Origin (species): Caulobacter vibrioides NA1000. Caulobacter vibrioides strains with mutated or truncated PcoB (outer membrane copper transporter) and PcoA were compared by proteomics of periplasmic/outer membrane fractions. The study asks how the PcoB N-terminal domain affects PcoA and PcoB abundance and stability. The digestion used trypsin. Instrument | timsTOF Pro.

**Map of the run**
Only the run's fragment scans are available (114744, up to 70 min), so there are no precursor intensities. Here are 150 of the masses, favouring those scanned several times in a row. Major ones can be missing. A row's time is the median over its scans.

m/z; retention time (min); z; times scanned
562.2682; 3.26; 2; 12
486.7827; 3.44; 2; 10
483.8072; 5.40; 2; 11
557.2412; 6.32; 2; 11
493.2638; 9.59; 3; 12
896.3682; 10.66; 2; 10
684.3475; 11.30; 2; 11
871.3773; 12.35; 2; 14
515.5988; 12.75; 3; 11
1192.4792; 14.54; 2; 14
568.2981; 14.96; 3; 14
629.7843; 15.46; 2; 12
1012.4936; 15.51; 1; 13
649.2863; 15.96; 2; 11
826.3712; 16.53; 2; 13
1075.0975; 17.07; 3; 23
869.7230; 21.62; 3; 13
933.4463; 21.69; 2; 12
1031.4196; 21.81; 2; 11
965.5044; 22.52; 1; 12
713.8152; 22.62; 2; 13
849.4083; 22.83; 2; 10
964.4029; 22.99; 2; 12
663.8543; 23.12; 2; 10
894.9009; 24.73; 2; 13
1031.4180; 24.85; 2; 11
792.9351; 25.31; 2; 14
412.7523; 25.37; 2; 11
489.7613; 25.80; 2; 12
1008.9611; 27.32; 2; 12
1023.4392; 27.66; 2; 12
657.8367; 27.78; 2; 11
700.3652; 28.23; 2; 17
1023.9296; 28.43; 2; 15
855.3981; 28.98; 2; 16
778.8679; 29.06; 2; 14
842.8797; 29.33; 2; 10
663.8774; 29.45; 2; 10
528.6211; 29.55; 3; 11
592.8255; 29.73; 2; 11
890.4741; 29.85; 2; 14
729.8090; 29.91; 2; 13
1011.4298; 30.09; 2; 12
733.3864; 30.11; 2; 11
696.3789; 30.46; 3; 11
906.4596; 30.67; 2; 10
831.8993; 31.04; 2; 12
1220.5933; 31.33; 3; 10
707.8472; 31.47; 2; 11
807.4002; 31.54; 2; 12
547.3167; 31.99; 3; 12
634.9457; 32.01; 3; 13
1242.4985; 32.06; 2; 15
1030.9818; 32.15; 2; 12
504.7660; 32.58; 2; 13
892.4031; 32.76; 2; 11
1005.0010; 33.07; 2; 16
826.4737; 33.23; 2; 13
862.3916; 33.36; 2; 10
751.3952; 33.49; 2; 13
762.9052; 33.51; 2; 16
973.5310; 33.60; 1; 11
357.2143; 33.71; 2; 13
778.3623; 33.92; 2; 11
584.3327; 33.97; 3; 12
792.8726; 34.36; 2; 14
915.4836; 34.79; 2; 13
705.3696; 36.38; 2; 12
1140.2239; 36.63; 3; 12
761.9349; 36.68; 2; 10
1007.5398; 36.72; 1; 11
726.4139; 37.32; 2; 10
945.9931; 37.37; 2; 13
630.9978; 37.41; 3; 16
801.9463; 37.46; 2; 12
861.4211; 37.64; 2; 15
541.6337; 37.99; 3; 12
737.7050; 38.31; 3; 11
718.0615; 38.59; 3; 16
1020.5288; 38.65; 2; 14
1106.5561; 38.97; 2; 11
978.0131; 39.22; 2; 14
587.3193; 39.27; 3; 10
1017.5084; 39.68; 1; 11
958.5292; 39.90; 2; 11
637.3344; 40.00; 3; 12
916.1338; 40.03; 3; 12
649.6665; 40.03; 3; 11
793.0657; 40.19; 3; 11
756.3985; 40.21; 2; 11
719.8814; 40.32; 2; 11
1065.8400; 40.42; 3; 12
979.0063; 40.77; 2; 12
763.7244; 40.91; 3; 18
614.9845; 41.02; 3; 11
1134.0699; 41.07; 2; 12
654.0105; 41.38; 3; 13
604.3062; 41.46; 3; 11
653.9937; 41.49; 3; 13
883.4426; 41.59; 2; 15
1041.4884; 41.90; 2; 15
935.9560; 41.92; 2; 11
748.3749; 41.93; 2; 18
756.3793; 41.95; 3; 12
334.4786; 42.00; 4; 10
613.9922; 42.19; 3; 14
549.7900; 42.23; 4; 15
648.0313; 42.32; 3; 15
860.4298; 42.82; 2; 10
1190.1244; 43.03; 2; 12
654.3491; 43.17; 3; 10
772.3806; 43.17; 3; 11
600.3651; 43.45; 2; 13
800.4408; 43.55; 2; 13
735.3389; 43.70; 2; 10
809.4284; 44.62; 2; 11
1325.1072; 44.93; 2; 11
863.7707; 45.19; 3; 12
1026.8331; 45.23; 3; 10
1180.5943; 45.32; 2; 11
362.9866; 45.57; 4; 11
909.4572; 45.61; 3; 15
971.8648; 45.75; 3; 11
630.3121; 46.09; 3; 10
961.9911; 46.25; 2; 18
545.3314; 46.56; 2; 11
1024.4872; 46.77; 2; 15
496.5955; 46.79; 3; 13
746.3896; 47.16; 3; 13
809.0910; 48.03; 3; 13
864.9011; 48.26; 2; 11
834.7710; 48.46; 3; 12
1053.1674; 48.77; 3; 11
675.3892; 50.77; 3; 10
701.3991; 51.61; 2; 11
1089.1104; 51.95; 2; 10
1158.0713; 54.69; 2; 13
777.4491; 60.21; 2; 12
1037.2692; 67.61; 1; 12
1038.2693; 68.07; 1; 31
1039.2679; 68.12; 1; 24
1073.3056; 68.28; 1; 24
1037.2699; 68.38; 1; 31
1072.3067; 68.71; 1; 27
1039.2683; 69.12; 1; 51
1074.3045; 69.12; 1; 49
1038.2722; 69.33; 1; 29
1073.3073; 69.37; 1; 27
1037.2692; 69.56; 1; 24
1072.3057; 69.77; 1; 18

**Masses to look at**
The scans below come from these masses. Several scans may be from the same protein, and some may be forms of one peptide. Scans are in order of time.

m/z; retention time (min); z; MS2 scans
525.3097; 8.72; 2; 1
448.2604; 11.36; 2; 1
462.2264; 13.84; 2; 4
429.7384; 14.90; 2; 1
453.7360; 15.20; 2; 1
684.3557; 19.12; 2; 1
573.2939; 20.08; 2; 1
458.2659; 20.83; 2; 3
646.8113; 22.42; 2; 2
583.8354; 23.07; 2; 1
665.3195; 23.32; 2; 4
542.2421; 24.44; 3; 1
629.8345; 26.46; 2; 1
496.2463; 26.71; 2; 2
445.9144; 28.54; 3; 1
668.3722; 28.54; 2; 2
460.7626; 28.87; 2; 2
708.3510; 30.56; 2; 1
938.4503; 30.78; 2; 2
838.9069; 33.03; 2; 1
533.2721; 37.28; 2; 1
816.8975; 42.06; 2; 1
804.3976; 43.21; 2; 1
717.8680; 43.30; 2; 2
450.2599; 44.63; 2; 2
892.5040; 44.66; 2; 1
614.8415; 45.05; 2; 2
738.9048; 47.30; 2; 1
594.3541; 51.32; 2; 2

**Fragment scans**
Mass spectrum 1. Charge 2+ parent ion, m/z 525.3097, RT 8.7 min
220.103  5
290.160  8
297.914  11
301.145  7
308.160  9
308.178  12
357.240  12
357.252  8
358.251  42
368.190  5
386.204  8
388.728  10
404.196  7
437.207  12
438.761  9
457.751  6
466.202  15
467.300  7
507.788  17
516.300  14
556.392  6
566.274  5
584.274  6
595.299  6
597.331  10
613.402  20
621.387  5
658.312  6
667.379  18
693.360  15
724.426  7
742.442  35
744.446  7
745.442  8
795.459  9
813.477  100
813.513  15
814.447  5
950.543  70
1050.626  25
Sequence: VHAEGAKPLK
ID confidence: very high
Source protein: Transporter, major facilitator superfamily (CCNA_01548, A0A0H3C8D4)
Fragment ions: 290.160 is b3-H2O, 357.252 is y3, 386.204 is int(EGAK), 437.207 is b4, 516.300 is p-H2O^2, 556.392 is y5, 613.402 is y6, 693.360 is b7, 724.426 is y7-H2O, 742.442 is y7, 795.459 is y8-H2O, 813.477 is y8, 950.543 is y9

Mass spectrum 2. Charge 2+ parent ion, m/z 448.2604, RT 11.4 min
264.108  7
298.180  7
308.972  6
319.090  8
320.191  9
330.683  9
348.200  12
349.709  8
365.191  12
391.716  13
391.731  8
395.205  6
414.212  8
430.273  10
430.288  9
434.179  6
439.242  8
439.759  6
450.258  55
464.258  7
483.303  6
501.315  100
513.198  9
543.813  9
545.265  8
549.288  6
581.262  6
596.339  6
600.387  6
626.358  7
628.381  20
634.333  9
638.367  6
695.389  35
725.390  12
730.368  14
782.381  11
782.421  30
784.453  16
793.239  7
Sequence: LSGHAAALR
ID confidence: very high
Source protein: ABC transporter, ATP-binding protein cydC (cydC, A0A0H3C4M4)
Fragment ions: 348.200 is y7^2, 391.716 is y8^2, 395.205 is b4, 430.273 is y4, 501.315 is y5, 638.367 is y6, 695.389 is y7, 782.421 is y8

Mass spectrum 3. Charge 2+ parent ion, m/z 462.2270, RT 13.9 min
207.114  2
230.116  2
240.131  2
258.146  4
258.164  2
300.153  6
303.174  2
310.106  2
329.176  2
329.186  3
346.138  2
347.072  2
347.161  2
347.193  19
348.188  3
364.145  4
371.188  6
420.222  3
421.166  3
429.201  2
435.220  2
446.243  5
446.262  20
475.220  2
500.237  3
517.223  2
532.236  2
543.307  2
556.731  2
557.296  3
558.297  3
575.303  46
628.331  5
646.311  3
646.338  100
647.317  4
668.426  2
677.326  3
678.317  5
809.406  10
Sequence: GGYAEVAEK
ID confidence: very high
Source protein: UDP-N-acetylmuramoyl-tripeptide--D-alanyl-D-alanine ligase (murF, A0A0H3C9K8)
Fragment ions: 258.146 is y2-H2O, 300.153 is int(AEV), 329.186 is y3-H2O, 347.193 is y3, 429.201 is int(EVAE), 446.262 is y4, 557.296 is y5-H2O, 575.303 is y5, 628.331 is y6-H2O, 646.338 is y6, 809.406 is y7

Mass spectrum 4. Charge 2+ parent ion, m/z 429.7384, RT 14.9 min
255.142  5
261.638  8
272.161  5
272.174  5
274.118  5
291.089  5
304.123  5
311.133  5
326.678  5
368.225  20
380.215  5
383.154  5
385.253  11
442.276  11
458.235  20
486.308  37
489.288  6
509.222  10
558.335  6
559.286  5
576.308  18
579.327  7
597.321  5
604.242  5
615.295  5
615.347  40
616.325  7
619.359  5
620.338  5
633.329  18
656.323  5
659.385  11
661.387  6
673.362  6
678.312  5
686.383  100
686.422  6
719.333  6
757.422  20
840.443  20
Sequence: TAAETPLR
ID confidence: very high
Source protein: Flagellar biosynthetic protein FliP (fliP, Q45980)
Fragment ions: 368.225 is y3-NH3, 385.253 is y3, 486.308 is y4, 615.347 is y5, 686.383 is y6, 757.422 is y7

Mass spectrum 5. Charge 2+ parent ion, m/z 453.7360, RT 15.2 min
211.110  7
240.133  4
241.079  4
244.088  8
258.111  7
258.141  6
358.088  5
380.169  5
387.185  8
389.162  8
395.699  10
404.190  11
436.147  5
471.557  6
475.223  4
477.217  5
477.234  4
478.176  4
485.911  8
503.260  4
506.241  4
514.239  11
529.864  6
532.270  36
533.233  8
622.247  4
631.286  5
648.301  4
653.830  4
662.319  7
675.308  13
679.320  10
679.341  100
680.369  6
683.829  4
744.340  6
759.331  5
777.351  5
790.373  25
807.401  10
Sequence: VQFGAQEK
ID confidence: very high
Source protein: ABC transporter, ATP-binding protein cydC (cydC, A0A0H3C4M4)
Fragment ions: 211.110 is b2-NH3, 258.111 is int(QE), 258.141 is y2-H2O, 387.185 is y3-NH3, 404.190 is int(QFGA), 503.260 is b5, 532.270 is y5, 662.319 is y6-NH3, 679.341 is y6, 790.373 is y7-NH3, 807.401 is y7

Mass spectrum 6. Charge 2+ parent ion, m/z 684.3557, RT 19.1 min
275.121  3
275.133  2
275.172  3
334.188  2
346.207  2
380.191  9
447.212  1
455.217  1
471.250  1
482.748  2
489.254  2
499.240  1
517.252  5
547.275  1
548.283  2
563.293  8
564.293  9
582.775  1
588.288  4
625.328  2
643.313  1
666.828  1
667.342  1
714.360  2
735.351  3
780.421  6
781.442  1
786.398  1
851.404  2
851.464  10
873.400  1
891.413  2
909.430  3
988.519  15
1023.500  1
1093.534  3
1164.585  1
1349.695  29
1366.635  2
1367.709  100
Sequence: ELHHAFSSIAAGK
ID confidence: very high
Source protein: Enoyl-CoA hydratase (CCNA_01927, A0A0H3C7R8)
Fragment ions: 275.172 is y3, 346.207 is y4, 380.191 is b3, 455.217 is b8^2, 489.254 is a4, 499.240 is b4-H2O, 517.252 is b4, 547.275 is b10^2, 563.293 is y11^2, 588.288 is b5, 735.351 is b6, 780.421 is y8, 851.464 is y9, 891.413 is b8-H2O, 909.430 is b8, 988.519 is y10, 1093.534 is b10, 1164.585 is b11, 1367.709 is p

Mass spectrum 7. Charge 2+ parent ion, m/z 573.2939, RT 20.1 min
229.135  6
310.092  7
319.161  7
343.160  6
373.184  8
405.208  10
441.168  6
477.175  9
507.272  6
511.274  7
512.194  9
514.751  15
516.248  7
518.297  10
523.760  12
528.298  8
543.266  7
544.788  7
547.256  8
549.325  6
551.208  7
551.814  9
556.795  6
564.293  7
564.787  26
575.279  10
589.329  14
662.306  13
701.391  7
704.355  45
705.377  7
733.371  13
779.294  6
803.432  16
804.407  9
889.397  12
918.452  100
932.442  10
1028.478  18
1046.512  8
Sequence: VQDVDAIETR
ID confidence: very high
Source protein: ABC transporter, ATP-binding protein cydC (cydC, A0A0H3C4M4)
Fragment ions: 343.160 is b3, 405.208 is y3, 514.751 is y9-H2O^2, 518.297 is y4, 523.760 is y9^2, 564.293 is p-H2O^2, 564.787 is p-NH3^2, 589.329 is y5, 704.355 is y6, 803.432 is y7, 918.452 is y8, 1046.512 is y9

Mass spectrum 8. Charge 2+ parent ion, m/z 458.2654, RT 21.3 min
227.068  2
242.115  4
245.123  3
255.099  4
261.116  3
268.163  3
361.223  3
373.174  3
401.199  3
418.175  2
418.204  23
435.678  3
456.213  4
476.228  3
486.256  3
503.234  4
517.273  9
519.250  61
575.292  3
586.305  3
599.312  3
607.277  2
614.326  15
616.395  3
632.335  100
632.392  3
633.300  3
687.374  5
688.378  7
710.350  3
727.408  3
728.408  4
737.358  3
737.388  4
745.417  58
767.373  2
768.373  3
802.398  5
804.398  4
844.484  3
Sequence: AVILTGEGR
ID confidence: very high
Source protein: Enoyl-CoA hydratase (CCNA_01927, A0A0H3C7R8)
Fragment ions: 401.199 is int(LTGE), 418.204 is y4, 519.250 is y5, 614.326 is y6-H2O, 632.335 is y6, 727.408 is y7-H2O, 745.417 is y7, 844.484 is y8

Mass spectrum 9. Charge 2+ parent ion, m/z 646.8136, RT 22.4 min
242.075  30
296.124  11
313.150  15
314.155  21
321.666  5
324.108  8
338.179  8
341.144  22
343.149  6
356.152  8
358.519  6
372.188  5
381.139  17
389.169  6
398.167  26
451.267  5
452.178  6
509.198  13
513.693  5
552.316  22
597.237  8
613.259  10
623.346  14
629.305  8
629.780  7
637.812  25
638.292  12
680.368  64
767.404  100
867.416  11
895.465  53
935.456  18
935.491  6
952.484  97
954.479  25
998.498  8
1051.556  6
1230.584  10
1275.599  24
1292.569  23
Sequence: no confident match

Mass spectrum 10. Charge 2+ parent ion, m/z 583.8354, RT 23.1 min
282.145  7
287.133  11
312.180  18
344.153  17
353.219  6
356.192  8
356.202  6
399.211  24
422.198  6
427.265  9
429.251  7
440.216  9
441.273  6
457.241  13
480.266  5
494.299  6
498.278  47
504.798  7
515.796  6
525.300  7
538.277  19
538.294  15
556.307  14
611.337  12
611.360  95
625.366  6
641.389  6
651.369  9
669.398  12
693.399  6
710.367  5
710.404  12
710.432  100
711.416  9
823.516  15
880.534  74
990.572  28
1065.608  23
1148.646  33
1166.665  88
Sequence: TGQGLVLVSHR
ID confidence: very high
Source protein: ABC transporter, ATP-binding protein cydC (cydC, A0A0H3C4M4)
Fragment ions: 287.133 is b3, 312.180 is y2, 344.153 is b4, 356.192 is int(GQGL), 399.211 is y3, 440.216 is b5-NH3, 457.241 is b5, 480.266 is y4-H2O, 498.278 is y4, 504.798 is y9^2, 538.294 is b6-H2O, 556.307 is b6, 611.360 is y5, 669.398 is b7, 693.399 is y6-NH3, 710.432 is y6, 823.516 is y7, 880.534 is y8, 990.572 is y9-H2O, 1065.608 is y10, 1166.665 is p

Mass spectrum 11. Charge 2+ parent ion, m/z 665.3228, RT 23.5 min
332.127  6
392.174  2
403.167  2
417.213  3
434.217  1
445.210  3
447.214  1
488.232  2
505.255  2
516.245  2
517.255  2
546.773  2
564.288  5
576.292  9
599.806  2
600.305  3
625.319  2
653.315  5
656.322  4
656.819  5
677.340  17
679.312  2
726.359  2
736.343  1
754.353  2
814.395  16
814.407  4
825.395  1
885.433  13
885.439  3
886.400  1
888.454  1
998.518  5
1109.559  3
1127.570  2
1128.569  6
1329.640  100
Sequence: MAELAHTALGC[Carbamidomethyl]R
ID confidence: very high
Source protein: D-alanine--D-alanine ligase (ddl, Q9A5A9)
Fragment ions: 332.127 is b3, 392.174 is y3, 417.213 is a4, 434.217 is y8-H2O^2, 445.210 is b4, 488.232 is y4-NH3, 505.255 is y4, 516.245 is b5, 564.288 is y10^2, 576.292 is y5, 599.806 is y11^2, 600.305 is y11^2 iso1, 653.315 is b6, 656.322 is p-H2O^2, 656.819 is p-NH3^2, 677.340 is y6, 726.359 is a7, 736.343 is b7-H2O, 754.353 is b7, 814.395 is y7, 825.395 is b8, 885.433 is y8, 998.518 is y9, 1109.559 is y10-H2O, 1127.570 is y10, 1329.640 is p

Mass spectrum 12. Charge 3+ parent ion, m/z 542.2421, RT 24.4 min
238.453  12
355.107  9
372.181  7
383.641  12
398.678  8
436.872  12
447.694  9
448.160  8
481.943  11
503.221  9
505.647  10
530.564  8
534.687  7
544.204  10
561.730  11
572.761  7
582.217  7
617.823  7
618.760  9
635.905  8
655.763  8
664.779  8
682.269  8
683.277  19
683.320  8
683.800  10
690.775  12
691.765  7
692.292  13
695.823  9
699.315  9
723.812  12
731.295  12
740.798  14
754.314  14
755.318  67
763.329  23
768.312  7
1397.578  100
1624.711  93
Sequence: unidentified

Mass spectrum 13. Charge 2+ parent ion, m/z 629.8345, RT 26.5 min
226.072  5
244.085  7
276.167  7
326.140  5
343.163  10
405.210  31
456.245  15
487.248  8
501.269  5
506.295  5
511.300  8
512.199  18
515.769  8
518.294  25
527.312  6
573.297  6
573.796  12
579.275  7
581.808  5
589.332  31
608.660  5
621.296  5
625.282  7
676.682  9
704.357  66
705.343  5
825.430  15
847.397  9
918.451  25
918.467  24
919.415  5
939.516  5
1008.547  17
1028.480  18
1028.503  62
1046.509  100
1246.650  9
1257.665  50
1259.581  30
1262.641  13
Relative to scan 7, the neutral mass is about 113.08 Da heavier. The peaks in common include that scan's y3, y4, y5, y6, y8 and y9. Shifted by that mass: that scan's b3 to 456.245 (b4 here).
Sequence: LVQDVDAIETR
ID confidence: very high
Source protein: ABC transporter, ATP-binding protein cydC (cydC, A0A0H3C4M4)
Fragment ions: 276.167 is y2, 343.163 is int(VQD), 405.210 is y3, 456.245 is b4, 501.269 is y4-NH3, 518.294 is y4, 573.297 is y10^2, 589.332 is y5, 704.357 is y6, 918.451 is y8, 1028.503 is y9-H2O, 1046.509 is y9

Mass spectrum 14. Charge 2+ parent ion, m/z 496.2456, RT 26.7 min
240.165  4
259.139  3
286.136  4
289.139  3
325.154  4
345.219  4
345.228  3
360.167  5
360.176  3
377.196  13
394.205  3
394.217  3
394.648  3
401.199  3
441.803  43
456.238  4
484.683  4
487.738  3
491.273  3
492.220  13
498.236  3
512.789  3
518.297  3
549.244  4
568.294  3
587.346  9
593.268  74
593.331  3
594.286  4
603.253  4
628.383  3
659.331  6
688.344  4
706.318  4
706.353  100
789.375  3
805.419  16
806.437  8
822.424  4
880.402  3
Sequence: DAVITDAMR
ID confidence: very high
Source protein: Transporter, major facilitator superfamily (CCNA_01159, A0A0H3C7F8)
Fragment ions: 286.136 is b3, 360.167 is y3-NH3, 377.196 is y3, 394.205 is y7-H2O^2, 401.199 is int(ITDA), 492.220 is y4, 593.268 is y5, 688.344 is y6-H2O, 706.353 is y6, 805.419 is y7

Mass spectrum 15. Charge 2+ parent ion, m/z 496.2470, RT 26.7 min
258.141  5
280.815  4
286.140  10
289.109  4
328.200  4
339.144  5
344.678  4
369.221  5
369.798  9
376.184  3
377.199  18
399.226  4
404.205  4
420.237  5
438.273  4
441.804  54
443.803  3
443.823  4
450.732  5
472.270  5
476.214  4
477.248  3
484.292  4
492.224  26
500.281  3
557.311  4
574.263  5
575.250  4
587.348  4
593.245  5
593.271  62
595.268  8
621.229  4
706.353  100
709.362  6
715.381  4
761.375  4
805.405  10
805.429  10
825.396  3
The same precursor as scan 14 and at about the same time. Shared peaks include that scan's b3, y3, y4, y5, y6 and y7.
Sequence: DAVITDAMR
ID confidence: very high
Source protein: Transporter, major facilitator superfamily (CCNA_01159, A0A0H3C7F8)
Fragment ions: 258.141 is a3, 286.140 is b3, 344.678 is y6-H2O^2, 377.199 is y3, 399.226 is b4, 492.224 is y4, 500.281 is b5, 575.250 is y5-H2O, 593.271 is y5, 706.353 is y6, 805.429 is y7

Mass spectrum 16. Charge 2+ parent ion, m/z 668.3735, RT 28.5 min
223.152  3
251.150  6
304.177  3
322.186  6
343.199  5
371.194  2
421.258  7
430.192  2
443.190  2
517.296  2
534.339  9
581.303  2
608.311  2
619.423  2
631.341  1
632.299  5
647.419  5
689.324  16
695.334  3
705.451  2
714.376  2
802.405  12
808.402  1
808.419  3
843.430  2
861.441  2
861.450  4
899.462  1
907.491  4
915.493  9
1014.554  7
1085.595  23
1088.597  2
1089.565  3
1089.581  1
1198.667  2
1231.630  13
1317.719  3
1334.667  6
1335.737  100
Sequence: HIAVLLGGPSSER
ID confidence: very high
Source protein: D-alanine--D-alanine ligase (ddl, Q9A5A9)
Fragment ions: 223.152 is a2, 251.150 is b2, 304.177 is b3-H2O, 322.186 is b3, 421.258 is b4, 534.339 is b5, 632.299 is y6, 647.419 is b6, 689.324 is y7, 802.405 is y8, 915.493 is y9, 1014.554 is y10, 1085.595 is y11, 1198.667 is y12, 1335.737 is p
Likely interfering peptide: NDTVVLSSGM[Oxidation]IGK/2 at m/z 668.84, with 430.192 is b4, 608.311 is y6, 695.334 is y7, 808.419 is y8, 907.491 is y9

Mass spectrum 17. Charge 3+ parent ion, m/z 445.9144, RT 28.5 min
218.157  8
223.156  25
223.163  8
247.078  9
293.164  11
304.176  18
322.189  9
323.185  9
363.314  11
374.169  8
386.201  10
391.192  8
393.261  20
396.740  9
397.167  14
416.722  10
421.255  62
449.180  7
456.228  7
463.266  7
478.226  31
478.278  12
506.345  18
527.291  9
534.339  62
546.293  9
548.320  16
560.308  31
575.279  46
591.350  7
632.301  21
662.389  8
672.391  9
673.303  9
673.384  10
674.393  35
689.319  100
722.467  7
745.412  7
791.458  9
Same neutral mass as scan 16, in a different charge state and at about the same time. The peaks in common include that scan's b3, b4, b5, y6 and y7.
Sequence: HIAVLLGGPSSER
ID confidence: very high
Source protein: D-alanine--D-alanine ligase (ddl, Q9A5A9)
Fragment ions: 223.156 is a2, 304.176 is b3-H2O, 322.189 is b3, 374.169 is y3-NH3, 391.192 is y3, 393.261 is a4, 421.255 is b4, 478.226 is y4, 506.345 is a5, 534.339 is b5, 575.279 is y5, 632.301 is y6, 689.319 is y7

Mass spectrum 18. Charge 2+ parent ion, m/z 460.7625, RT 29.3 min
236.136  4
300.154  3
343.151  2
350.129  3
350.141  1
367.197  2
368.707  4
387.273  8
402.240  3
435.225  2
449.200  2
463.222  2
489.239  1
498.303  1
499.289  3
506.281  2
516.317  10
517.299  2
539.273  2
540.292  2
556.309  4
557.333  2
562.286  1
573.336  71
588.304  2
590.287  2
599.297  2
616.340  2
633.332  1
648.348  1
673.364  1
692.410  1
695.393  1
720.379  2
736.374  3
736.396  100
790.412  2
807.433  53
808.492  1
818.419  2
Sequence: LAYGELVR
ID confidence: very high
Source protein: RNA polymerase sigma factor (CCNA_01721, A0A0H3C794)
Fragment ions: 300.154 is int(GEL), 368.707 is y6^2, 387.273 is y3, 463.222 is int(YGEL), 498.303 is y4-H2O, 499.289 is y4-NH3, 516.317 is y4, 556.309 is y5-NH3, 573.336 is y5, 736.396 is y6, 790.412 is y7-NH3, 807.433 is y7

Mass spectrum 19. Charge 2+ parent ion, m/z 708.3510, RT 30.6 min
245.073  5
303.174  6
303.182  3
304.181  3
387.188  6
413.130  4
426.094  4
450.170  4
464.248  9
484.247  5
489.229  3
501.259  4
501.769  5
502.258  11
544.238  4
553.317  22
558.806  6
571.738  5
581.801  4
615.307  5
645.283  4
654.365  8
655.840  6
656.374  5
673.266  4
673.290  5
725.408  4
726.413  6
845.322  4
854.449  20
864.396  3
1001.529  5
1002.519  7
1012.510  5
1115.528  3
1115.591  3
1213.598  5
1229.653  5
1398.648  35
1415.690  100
Sequence: GEDLFEATHIQR
ID confidence: very high
Source protein: tRNA synthetase class I, catalytic domain protein (CCNA_02288, A0A0H3CAA8)
Fragment ions: 303.174 is y2, 501.259 is y8^2, 544.238 is b5-H2O, 553.317 is y4, 615.307 is y10^2, 654.365 is y5, 673.290 is b6-H2O, 725.408 is y6, 854.449 is y7, 1001.529 is y8, 1415.690 is p

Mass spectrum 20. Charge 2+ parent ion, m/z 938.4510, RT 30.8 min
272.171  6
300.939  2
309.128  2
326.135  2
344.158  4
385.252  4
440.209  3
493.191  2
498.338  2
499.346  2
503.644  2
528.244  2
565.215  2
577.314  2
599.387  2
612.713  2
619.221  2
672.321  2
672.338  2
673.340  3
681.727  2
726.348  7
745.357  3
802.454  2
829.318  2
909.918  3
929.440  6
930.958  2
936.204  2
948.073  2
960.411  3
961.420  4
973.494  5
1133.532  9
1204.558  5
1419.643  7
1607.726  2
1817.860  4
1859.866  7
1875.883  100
Sequence: QSQLSQAC[Carbamidomethyl]GDDSTLLPR
ID confidence: very high
Source protein: Pentapeptide repeat protein (CCNA_01967, A0A0H3C9J2)
Fragment ions: 272.171 is y2, 344.158 is b3, 385.252 is y3, 440.209 is b4-NH3, 498.338 is y4, 599.387 is y5, 672.338 is b6, 726.348 is b7-NH3, 929.440 is p-H2O^2, 960.411 is b9, 973.494 is y9, 1133.532 is y10, 1204.558 is y11, 1419.643 is y13, 1875.883 is p

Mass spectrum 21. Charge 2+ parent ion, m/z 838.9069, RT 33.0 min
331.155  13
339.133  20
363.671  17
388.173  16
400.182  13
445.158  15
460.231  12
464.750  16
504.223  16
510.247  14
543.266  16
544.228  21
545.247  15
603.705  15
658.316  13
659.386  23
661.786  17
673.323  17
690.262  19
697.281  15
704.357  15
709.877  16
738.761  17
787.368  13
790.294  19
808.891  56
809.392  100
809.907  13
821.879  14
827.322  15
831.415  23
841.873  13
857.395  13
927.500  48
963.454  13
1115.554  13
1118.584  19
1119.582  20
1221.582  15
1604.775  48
Sequence: not identified

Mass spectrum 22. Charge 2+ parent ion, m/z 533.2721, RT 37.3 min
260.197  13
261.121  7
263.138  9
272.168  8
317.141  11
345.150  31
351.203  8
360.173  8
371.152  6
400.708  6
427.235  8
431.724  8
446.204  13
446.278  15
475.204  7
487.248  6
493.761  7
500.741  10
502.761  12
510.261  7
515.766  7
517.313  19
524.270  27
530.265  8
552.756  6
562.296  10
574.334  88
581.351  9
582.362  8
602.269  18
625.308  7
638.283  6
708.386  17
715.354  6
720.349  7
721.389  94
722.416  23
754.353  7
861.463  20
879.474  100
Sequence: GEGTFGAWIK
ID confidence: very high
Source protein: RNA polymerase sigma factor (CCNA_01721, A0A0H3C794)
Fragment ions: 260.197 is y2, 431.724 is y8-NH3^2, 446.278 is y3, 517.313 is y4, 524.270 is p-H2O^2, 574.334 is y5, 861.463 is y8-H2O, 879.474 is y8

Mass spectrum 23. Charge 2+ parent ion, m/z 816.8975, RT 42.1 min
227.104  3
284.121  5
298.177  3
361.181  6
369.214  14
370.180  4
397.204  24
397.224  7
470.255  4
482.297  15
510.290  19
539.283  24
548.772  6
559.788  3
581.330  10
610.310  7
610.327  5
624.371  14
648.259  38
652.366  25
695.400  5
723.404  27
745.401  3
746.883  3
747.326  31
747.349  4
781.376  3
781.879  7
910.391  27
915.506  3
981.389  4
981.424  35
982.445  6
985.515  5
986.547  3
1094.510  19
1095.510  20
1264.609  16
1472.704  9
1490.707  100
Sequence: AAPEGLLAYVGDDGER
ID confidence: very high
Source protein: ABC transporter, ATP-binding protein cydC (cydC, A0A0H3C4M4)
Fragment ions: 227.104 is int(PE), 361.181 is y3, 510.290 is int(PEGLL), 539.283 is b6, 581.330 is int(PEGLLA), 624.371 is a7, 648.259 is y6, 652.366 is b7, 723.404 is b8, 747.326 is y7, 781.376 is y15^2, 910.391 is y8, 981.424 is y9, 1094.510 is y10, 1095.510 is y10 iso1, 1264.609 is y12, 1472.704 is y14-H2O, 1490.707 is y14

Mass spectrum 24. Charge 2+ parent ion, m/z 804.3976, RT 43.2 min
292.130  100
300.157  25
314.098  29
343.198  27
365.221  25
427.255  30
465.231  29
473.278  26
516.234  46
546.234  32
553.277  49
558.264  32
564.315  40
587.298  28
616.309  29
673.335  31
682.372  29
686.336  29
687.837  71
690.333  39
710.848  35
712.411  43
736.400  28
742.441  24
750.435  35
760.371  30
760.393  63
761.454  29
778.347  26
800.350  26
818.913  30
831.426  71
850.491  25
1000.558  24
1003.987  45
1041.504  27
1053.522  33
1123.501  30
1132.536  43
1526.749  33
Sequence: AYGLADWAGETLNAR
ID confidence: high
Source protein: ABC transporter, ATP-binding protein cydC (cydC, A0A0H3C4M4)
Fragment ions: 292.130 is b3, 300.157 is int(LAD), 473.278 is y4, 558.264 is y10-NH3^2, 686.336 is y6-NH3, 760.371 is y14-NH3^2, 760.393 is y7, 831.426 is y8, 1132.536 is y10

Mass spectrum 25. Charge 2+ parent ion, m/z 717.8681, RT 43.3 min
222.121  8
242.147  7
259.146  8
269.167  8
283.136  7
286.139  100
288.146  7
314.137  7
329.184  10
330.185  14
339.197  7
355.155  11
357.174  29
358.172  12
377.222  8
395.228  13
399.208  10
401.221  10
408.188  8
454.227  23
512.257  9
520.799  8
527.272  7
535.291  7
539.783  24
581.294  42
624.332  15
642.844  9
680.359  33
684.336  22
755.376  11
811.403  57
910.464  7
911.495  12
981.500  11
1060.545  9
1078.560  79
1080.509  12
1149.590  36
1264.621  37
Sequence: AVDAPAVMVADTFK
ID confidence: very high
Source protein: UDP-N-acetylmuramoyl-tripeptide--D-alanyl-D-alanine ligase (murF, A0A0H3C9K8)
Fragment ions: 286.139 is b3, 330.185 is int(VMV), 357.174 is b4, 377.222 is y3-H2O, 395.228 is y3, 401.221 is int(AVMV), 454.227 is b5, 539.783 is y10^2, 581.294 is y5, 624.332 is b7, 680.359 is y6, 755.376 is b8, 811.403 is y7, 910.464 is y8, 981.500 is y9, 1060.545 is y10-H2O, 1078.560 is y10, 1149.590 is y11, 1264.621 is y12

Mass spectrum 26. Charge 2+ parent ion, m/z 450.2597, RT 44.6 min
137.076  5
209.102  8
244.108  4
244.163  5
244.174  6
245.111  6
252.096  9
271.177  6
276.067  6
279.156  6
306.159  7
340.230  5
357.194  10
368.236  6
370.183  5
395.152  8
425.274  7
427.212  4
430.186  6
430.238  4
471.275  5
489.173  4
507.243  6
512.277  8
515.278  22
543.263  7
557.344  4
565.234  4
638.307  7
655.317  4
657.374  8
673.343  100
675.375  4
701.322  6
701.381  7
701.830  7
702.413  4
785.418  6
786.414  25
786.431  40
Sequence: unidentified

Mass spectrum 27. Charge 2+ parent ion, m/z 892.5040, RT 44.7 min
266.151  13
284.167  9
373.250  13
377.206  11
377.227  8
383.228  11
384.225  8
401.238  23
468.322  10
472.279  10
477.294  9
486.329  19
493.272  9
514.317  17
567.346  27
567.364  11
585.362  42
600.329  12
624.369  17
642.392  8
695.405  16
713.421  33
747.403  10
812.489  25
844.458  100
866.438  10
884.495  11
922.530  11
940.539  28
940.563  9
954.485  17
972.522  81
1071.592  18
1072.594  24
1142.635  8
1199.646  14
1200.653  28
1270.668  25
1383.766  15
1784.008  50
Sequence: LTSVLAGAVQPGDVVMVK
ID confidence: very high
Source protein: UDP-N-acetylmuramoyl-tripeptide--D-alanyl-D-alanine ligase (murF, A0A0H3C9K8)
Fragment ions: 377.227 is y3, 383.228 is b4-H2O, 401.238 is b4, 486.329 is a5, 514.317 is b5, 567.346 is b6-H2O, 585.362 is b6, 600.329 is y12^2, 624.369 is b7-H2O, 642.392 is b7, 695.405 is b8-H2O, 713.421 is b8, 747.403 is y7, 812.489 is b9, 844.458 is y8, 922.530 is b10-H2O, 940.539 is b10, 972.522 is y9, 1071.592 is y10, 1072.594 is y10 iso1, 1142.635 is y11, 1199.646 is y12, 1270.668 is y13, 1383.766 is y14, 1784.008 is p

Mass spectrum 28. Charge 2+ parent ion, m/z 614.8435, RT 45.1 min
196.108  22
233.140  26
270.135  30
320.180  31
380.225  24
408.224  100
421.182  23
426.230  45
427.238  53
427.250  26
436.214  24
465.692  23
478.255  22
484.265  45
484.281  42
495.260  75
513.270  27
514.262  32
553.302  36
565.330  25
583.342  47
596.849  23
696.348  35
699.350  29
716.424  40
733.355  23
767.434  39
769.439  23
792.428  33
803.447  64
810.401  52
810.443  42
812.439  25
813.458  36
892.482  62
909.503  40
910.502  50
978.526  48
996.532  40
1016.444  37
Sequence: GPATVSPSLVSTL
ID confidence: high
Source protein: ABC transporter, ATP-binding protein cydC (cydC, A0A0H3C4M4)
Fragment ions: 320.180 is y3, 408.224 is b5-H2O, 426.230 is b5, 495.260 is b6-H2O, 513.270 is b6, 716.424 is y7, 792.428 is b9-H2O, 803.447 is y8, 810.443 is b9, 909.503 is b10, 978.526 is b11-H2O, 996.532 is b11

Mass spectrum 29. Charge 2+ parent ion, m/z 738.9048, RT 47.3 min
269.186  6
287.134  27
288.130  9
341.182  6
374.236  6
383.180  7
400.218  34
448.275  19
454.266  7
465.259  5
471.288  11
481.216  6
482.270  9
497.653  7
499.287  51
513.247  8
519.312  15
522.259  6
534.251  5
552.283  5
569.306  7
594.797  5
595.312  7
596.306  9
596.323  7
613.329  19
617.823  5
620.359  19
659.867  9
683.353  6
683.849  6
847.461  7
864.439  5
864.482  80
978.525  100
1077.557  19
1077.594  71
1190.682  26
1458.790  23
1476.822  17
Sequence: TGQLVNPFTALTSK
ID confidence: very high
Source protein: Transporter, major facilitator superfamily (CCNA_01159, A0A0H3C7F8)
Fragment ions: 287.134 is b3, 400.218 is b4, 448.275 is y4, 499.287 is b5, 519.312 is y5, 596.306 is b6-NH3, 613.329 is b6, 620.359 is y6, 659.867 is y12^2, 847.461 is y8-NH3, 864.482 is y8, 978.525 is y9, 1077.594 is y10, 1190.682 is y11

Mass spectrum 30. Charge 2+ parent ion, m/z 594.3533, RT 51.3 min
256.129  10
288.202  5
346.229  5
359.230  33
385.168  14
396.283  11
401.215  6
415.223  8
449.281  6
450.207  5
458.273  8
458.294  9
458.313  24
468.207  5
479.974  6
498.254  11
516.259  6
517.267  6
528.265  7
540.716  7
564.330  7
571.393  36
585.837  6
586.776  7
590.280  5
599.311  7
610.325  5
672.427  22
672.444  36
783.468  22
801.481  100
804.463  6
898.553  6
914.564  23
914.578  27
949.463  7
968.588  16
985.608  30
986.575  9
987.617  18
Sequence: TTAIETLLGLR
ID confidence: very high
Source protein: ABC transporter, ATP-binding protein cydC (cydC, A0A0H3C4M4)
Fragment ions: 256.129 is b3-H2O, 288.202 is y2, 449.281 is y8-NH3^2, 458.313 is y4, 498.254 is b5-H2O, 516.259 is b5, 571.393 is y5, 585.837 is p-NH3^2, 599.311 is b6-H2O, 672.444 is y6, 783.468 is y7-H2O, 801.481 is y7, 914.564 is y8, 968.588 is y9-NH3, 985.608 is y9

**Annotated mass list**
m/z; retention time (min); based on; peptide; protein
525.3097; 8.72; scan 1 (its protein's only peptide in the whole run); VHAEGAKPLK; Transporter, major facilitator superfamily (A0A0H3C8D4) (rests on one peptide)
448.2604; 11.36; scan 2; LSGHAAALR; cydC
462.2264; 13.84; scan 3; GGYAEVAEK; murF
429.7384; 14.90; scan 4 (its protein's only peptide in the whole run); TAAETPLR; fliP (rests on one peptide)
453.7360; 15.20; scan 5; VQFGAQEK; cydC
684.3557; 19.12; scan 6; ELHHAFSSIAAGK; Enoyl-CoA hydratase (A0A0H3C7R8)
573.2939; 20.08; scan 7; VQDVDAIETR; cydC
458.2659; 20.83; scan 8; AVILTGEGR; Enoyl-CoA hydratase (A0A0H3C7R8)
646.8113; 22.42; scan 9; no label; -
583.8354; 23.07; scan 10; TGQGLVLVSHR; cydC
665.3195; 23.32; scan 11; MAELAHTALGC[Carbamidomethyl]R; ddl
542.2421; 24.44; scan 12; no label; -
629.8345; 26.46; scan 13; LVQDVDAIETR; cydC
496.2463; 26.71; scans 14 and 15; DAVITDAMR; Transporter, major facilitator superfamily (A0A0H3C7F8)
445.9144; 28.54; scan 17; HIAVLLGGPSSER; ddl
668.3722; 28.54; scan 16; HIAVLLGGPSSER; ddl
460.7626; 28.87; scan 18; LAYGELVR; RNA polymerase sigma factor (A0A0H3C794)
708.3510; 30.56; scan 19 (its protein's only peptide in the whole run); GEDLFEATHIQR; tRNA synthetase class I, catalytic domain protein (A0A0H3CAA8) (rests on one peptide)
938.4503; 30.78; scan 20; QSQLSQAC[Carbamidomethyl]GDDSTLLPR; Pentapeptide repeat protein (A0A0H3C9J2)
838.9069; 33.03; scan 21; no label; -
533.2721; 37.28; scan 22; GEGTFGAWIK; RNA polymerase sigma factor (A0A0H3C794)
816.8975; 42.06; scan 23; AAPEGLLAYVGDDGER; cydC
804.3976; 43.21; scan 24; AYGLADWAGETLNAR; cydC
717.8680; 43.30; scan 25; AVDAPAVMVADTFK; murF
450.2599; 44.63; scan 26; no label; -
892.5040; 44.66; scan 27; LTSVLAGAVQPGDVVMVK; murF
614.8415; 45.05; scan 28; GPATVSPSLVSTL; cydC
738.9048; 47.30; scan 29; TGQLVNPFTALTSK; Transporter, major facilitator superfamily (A0A0H3C7F8)
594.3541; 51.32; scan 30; TTAIETLLGLR; cydC

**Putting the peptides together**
- Scans 2, 5, 7, 10, 13, 23, 24, 28 and 30: 9 peptides of ABC transporter, ATP-binding protein cydC (cydC, A0A0H3C4M4). These scans cover residues 90-98, 131-141, 222-236, 360-370, 426-441, 491-501 and 512-532 of its 532 residues.
- Scans 3, 25 and 27: 3 peptides of UDP-N-acetylmuramoyl-tripeptide--D-alanyl-D-alanine ligase (murF, A0A0H3C9K8). These scans cover residues 70-83 and 413-439 of its 462 residues.
- Scans 6 and 8: 2 peptides of Enoyl-CoA hydratase (CCNA_01927, A0A0H3C7R8). These scans cover residues 35-47 and 52-60 of its 267 residues.
- Scans 11, 16 and 17: 2 peptides of D-alanine--D-alanine ligase (ddl, Q9A5A9). These scans cover residues 15-27 and 248-259 of its 324 residues.
- Scans 14, 15 and 29: 2 peptides of Transporter, major facilitator superfamily (CCNA_01159, A0A0H3C7F8). These scans cover residues 178-186 and 225-238 of its 451 residues.
- Scans 18 and 22: 2 peptides of RNA polymerase sigma factor (CCNA_01721, A0A0H3C794). These scans cover residues 27-34 and 74-83 of its 194 residues.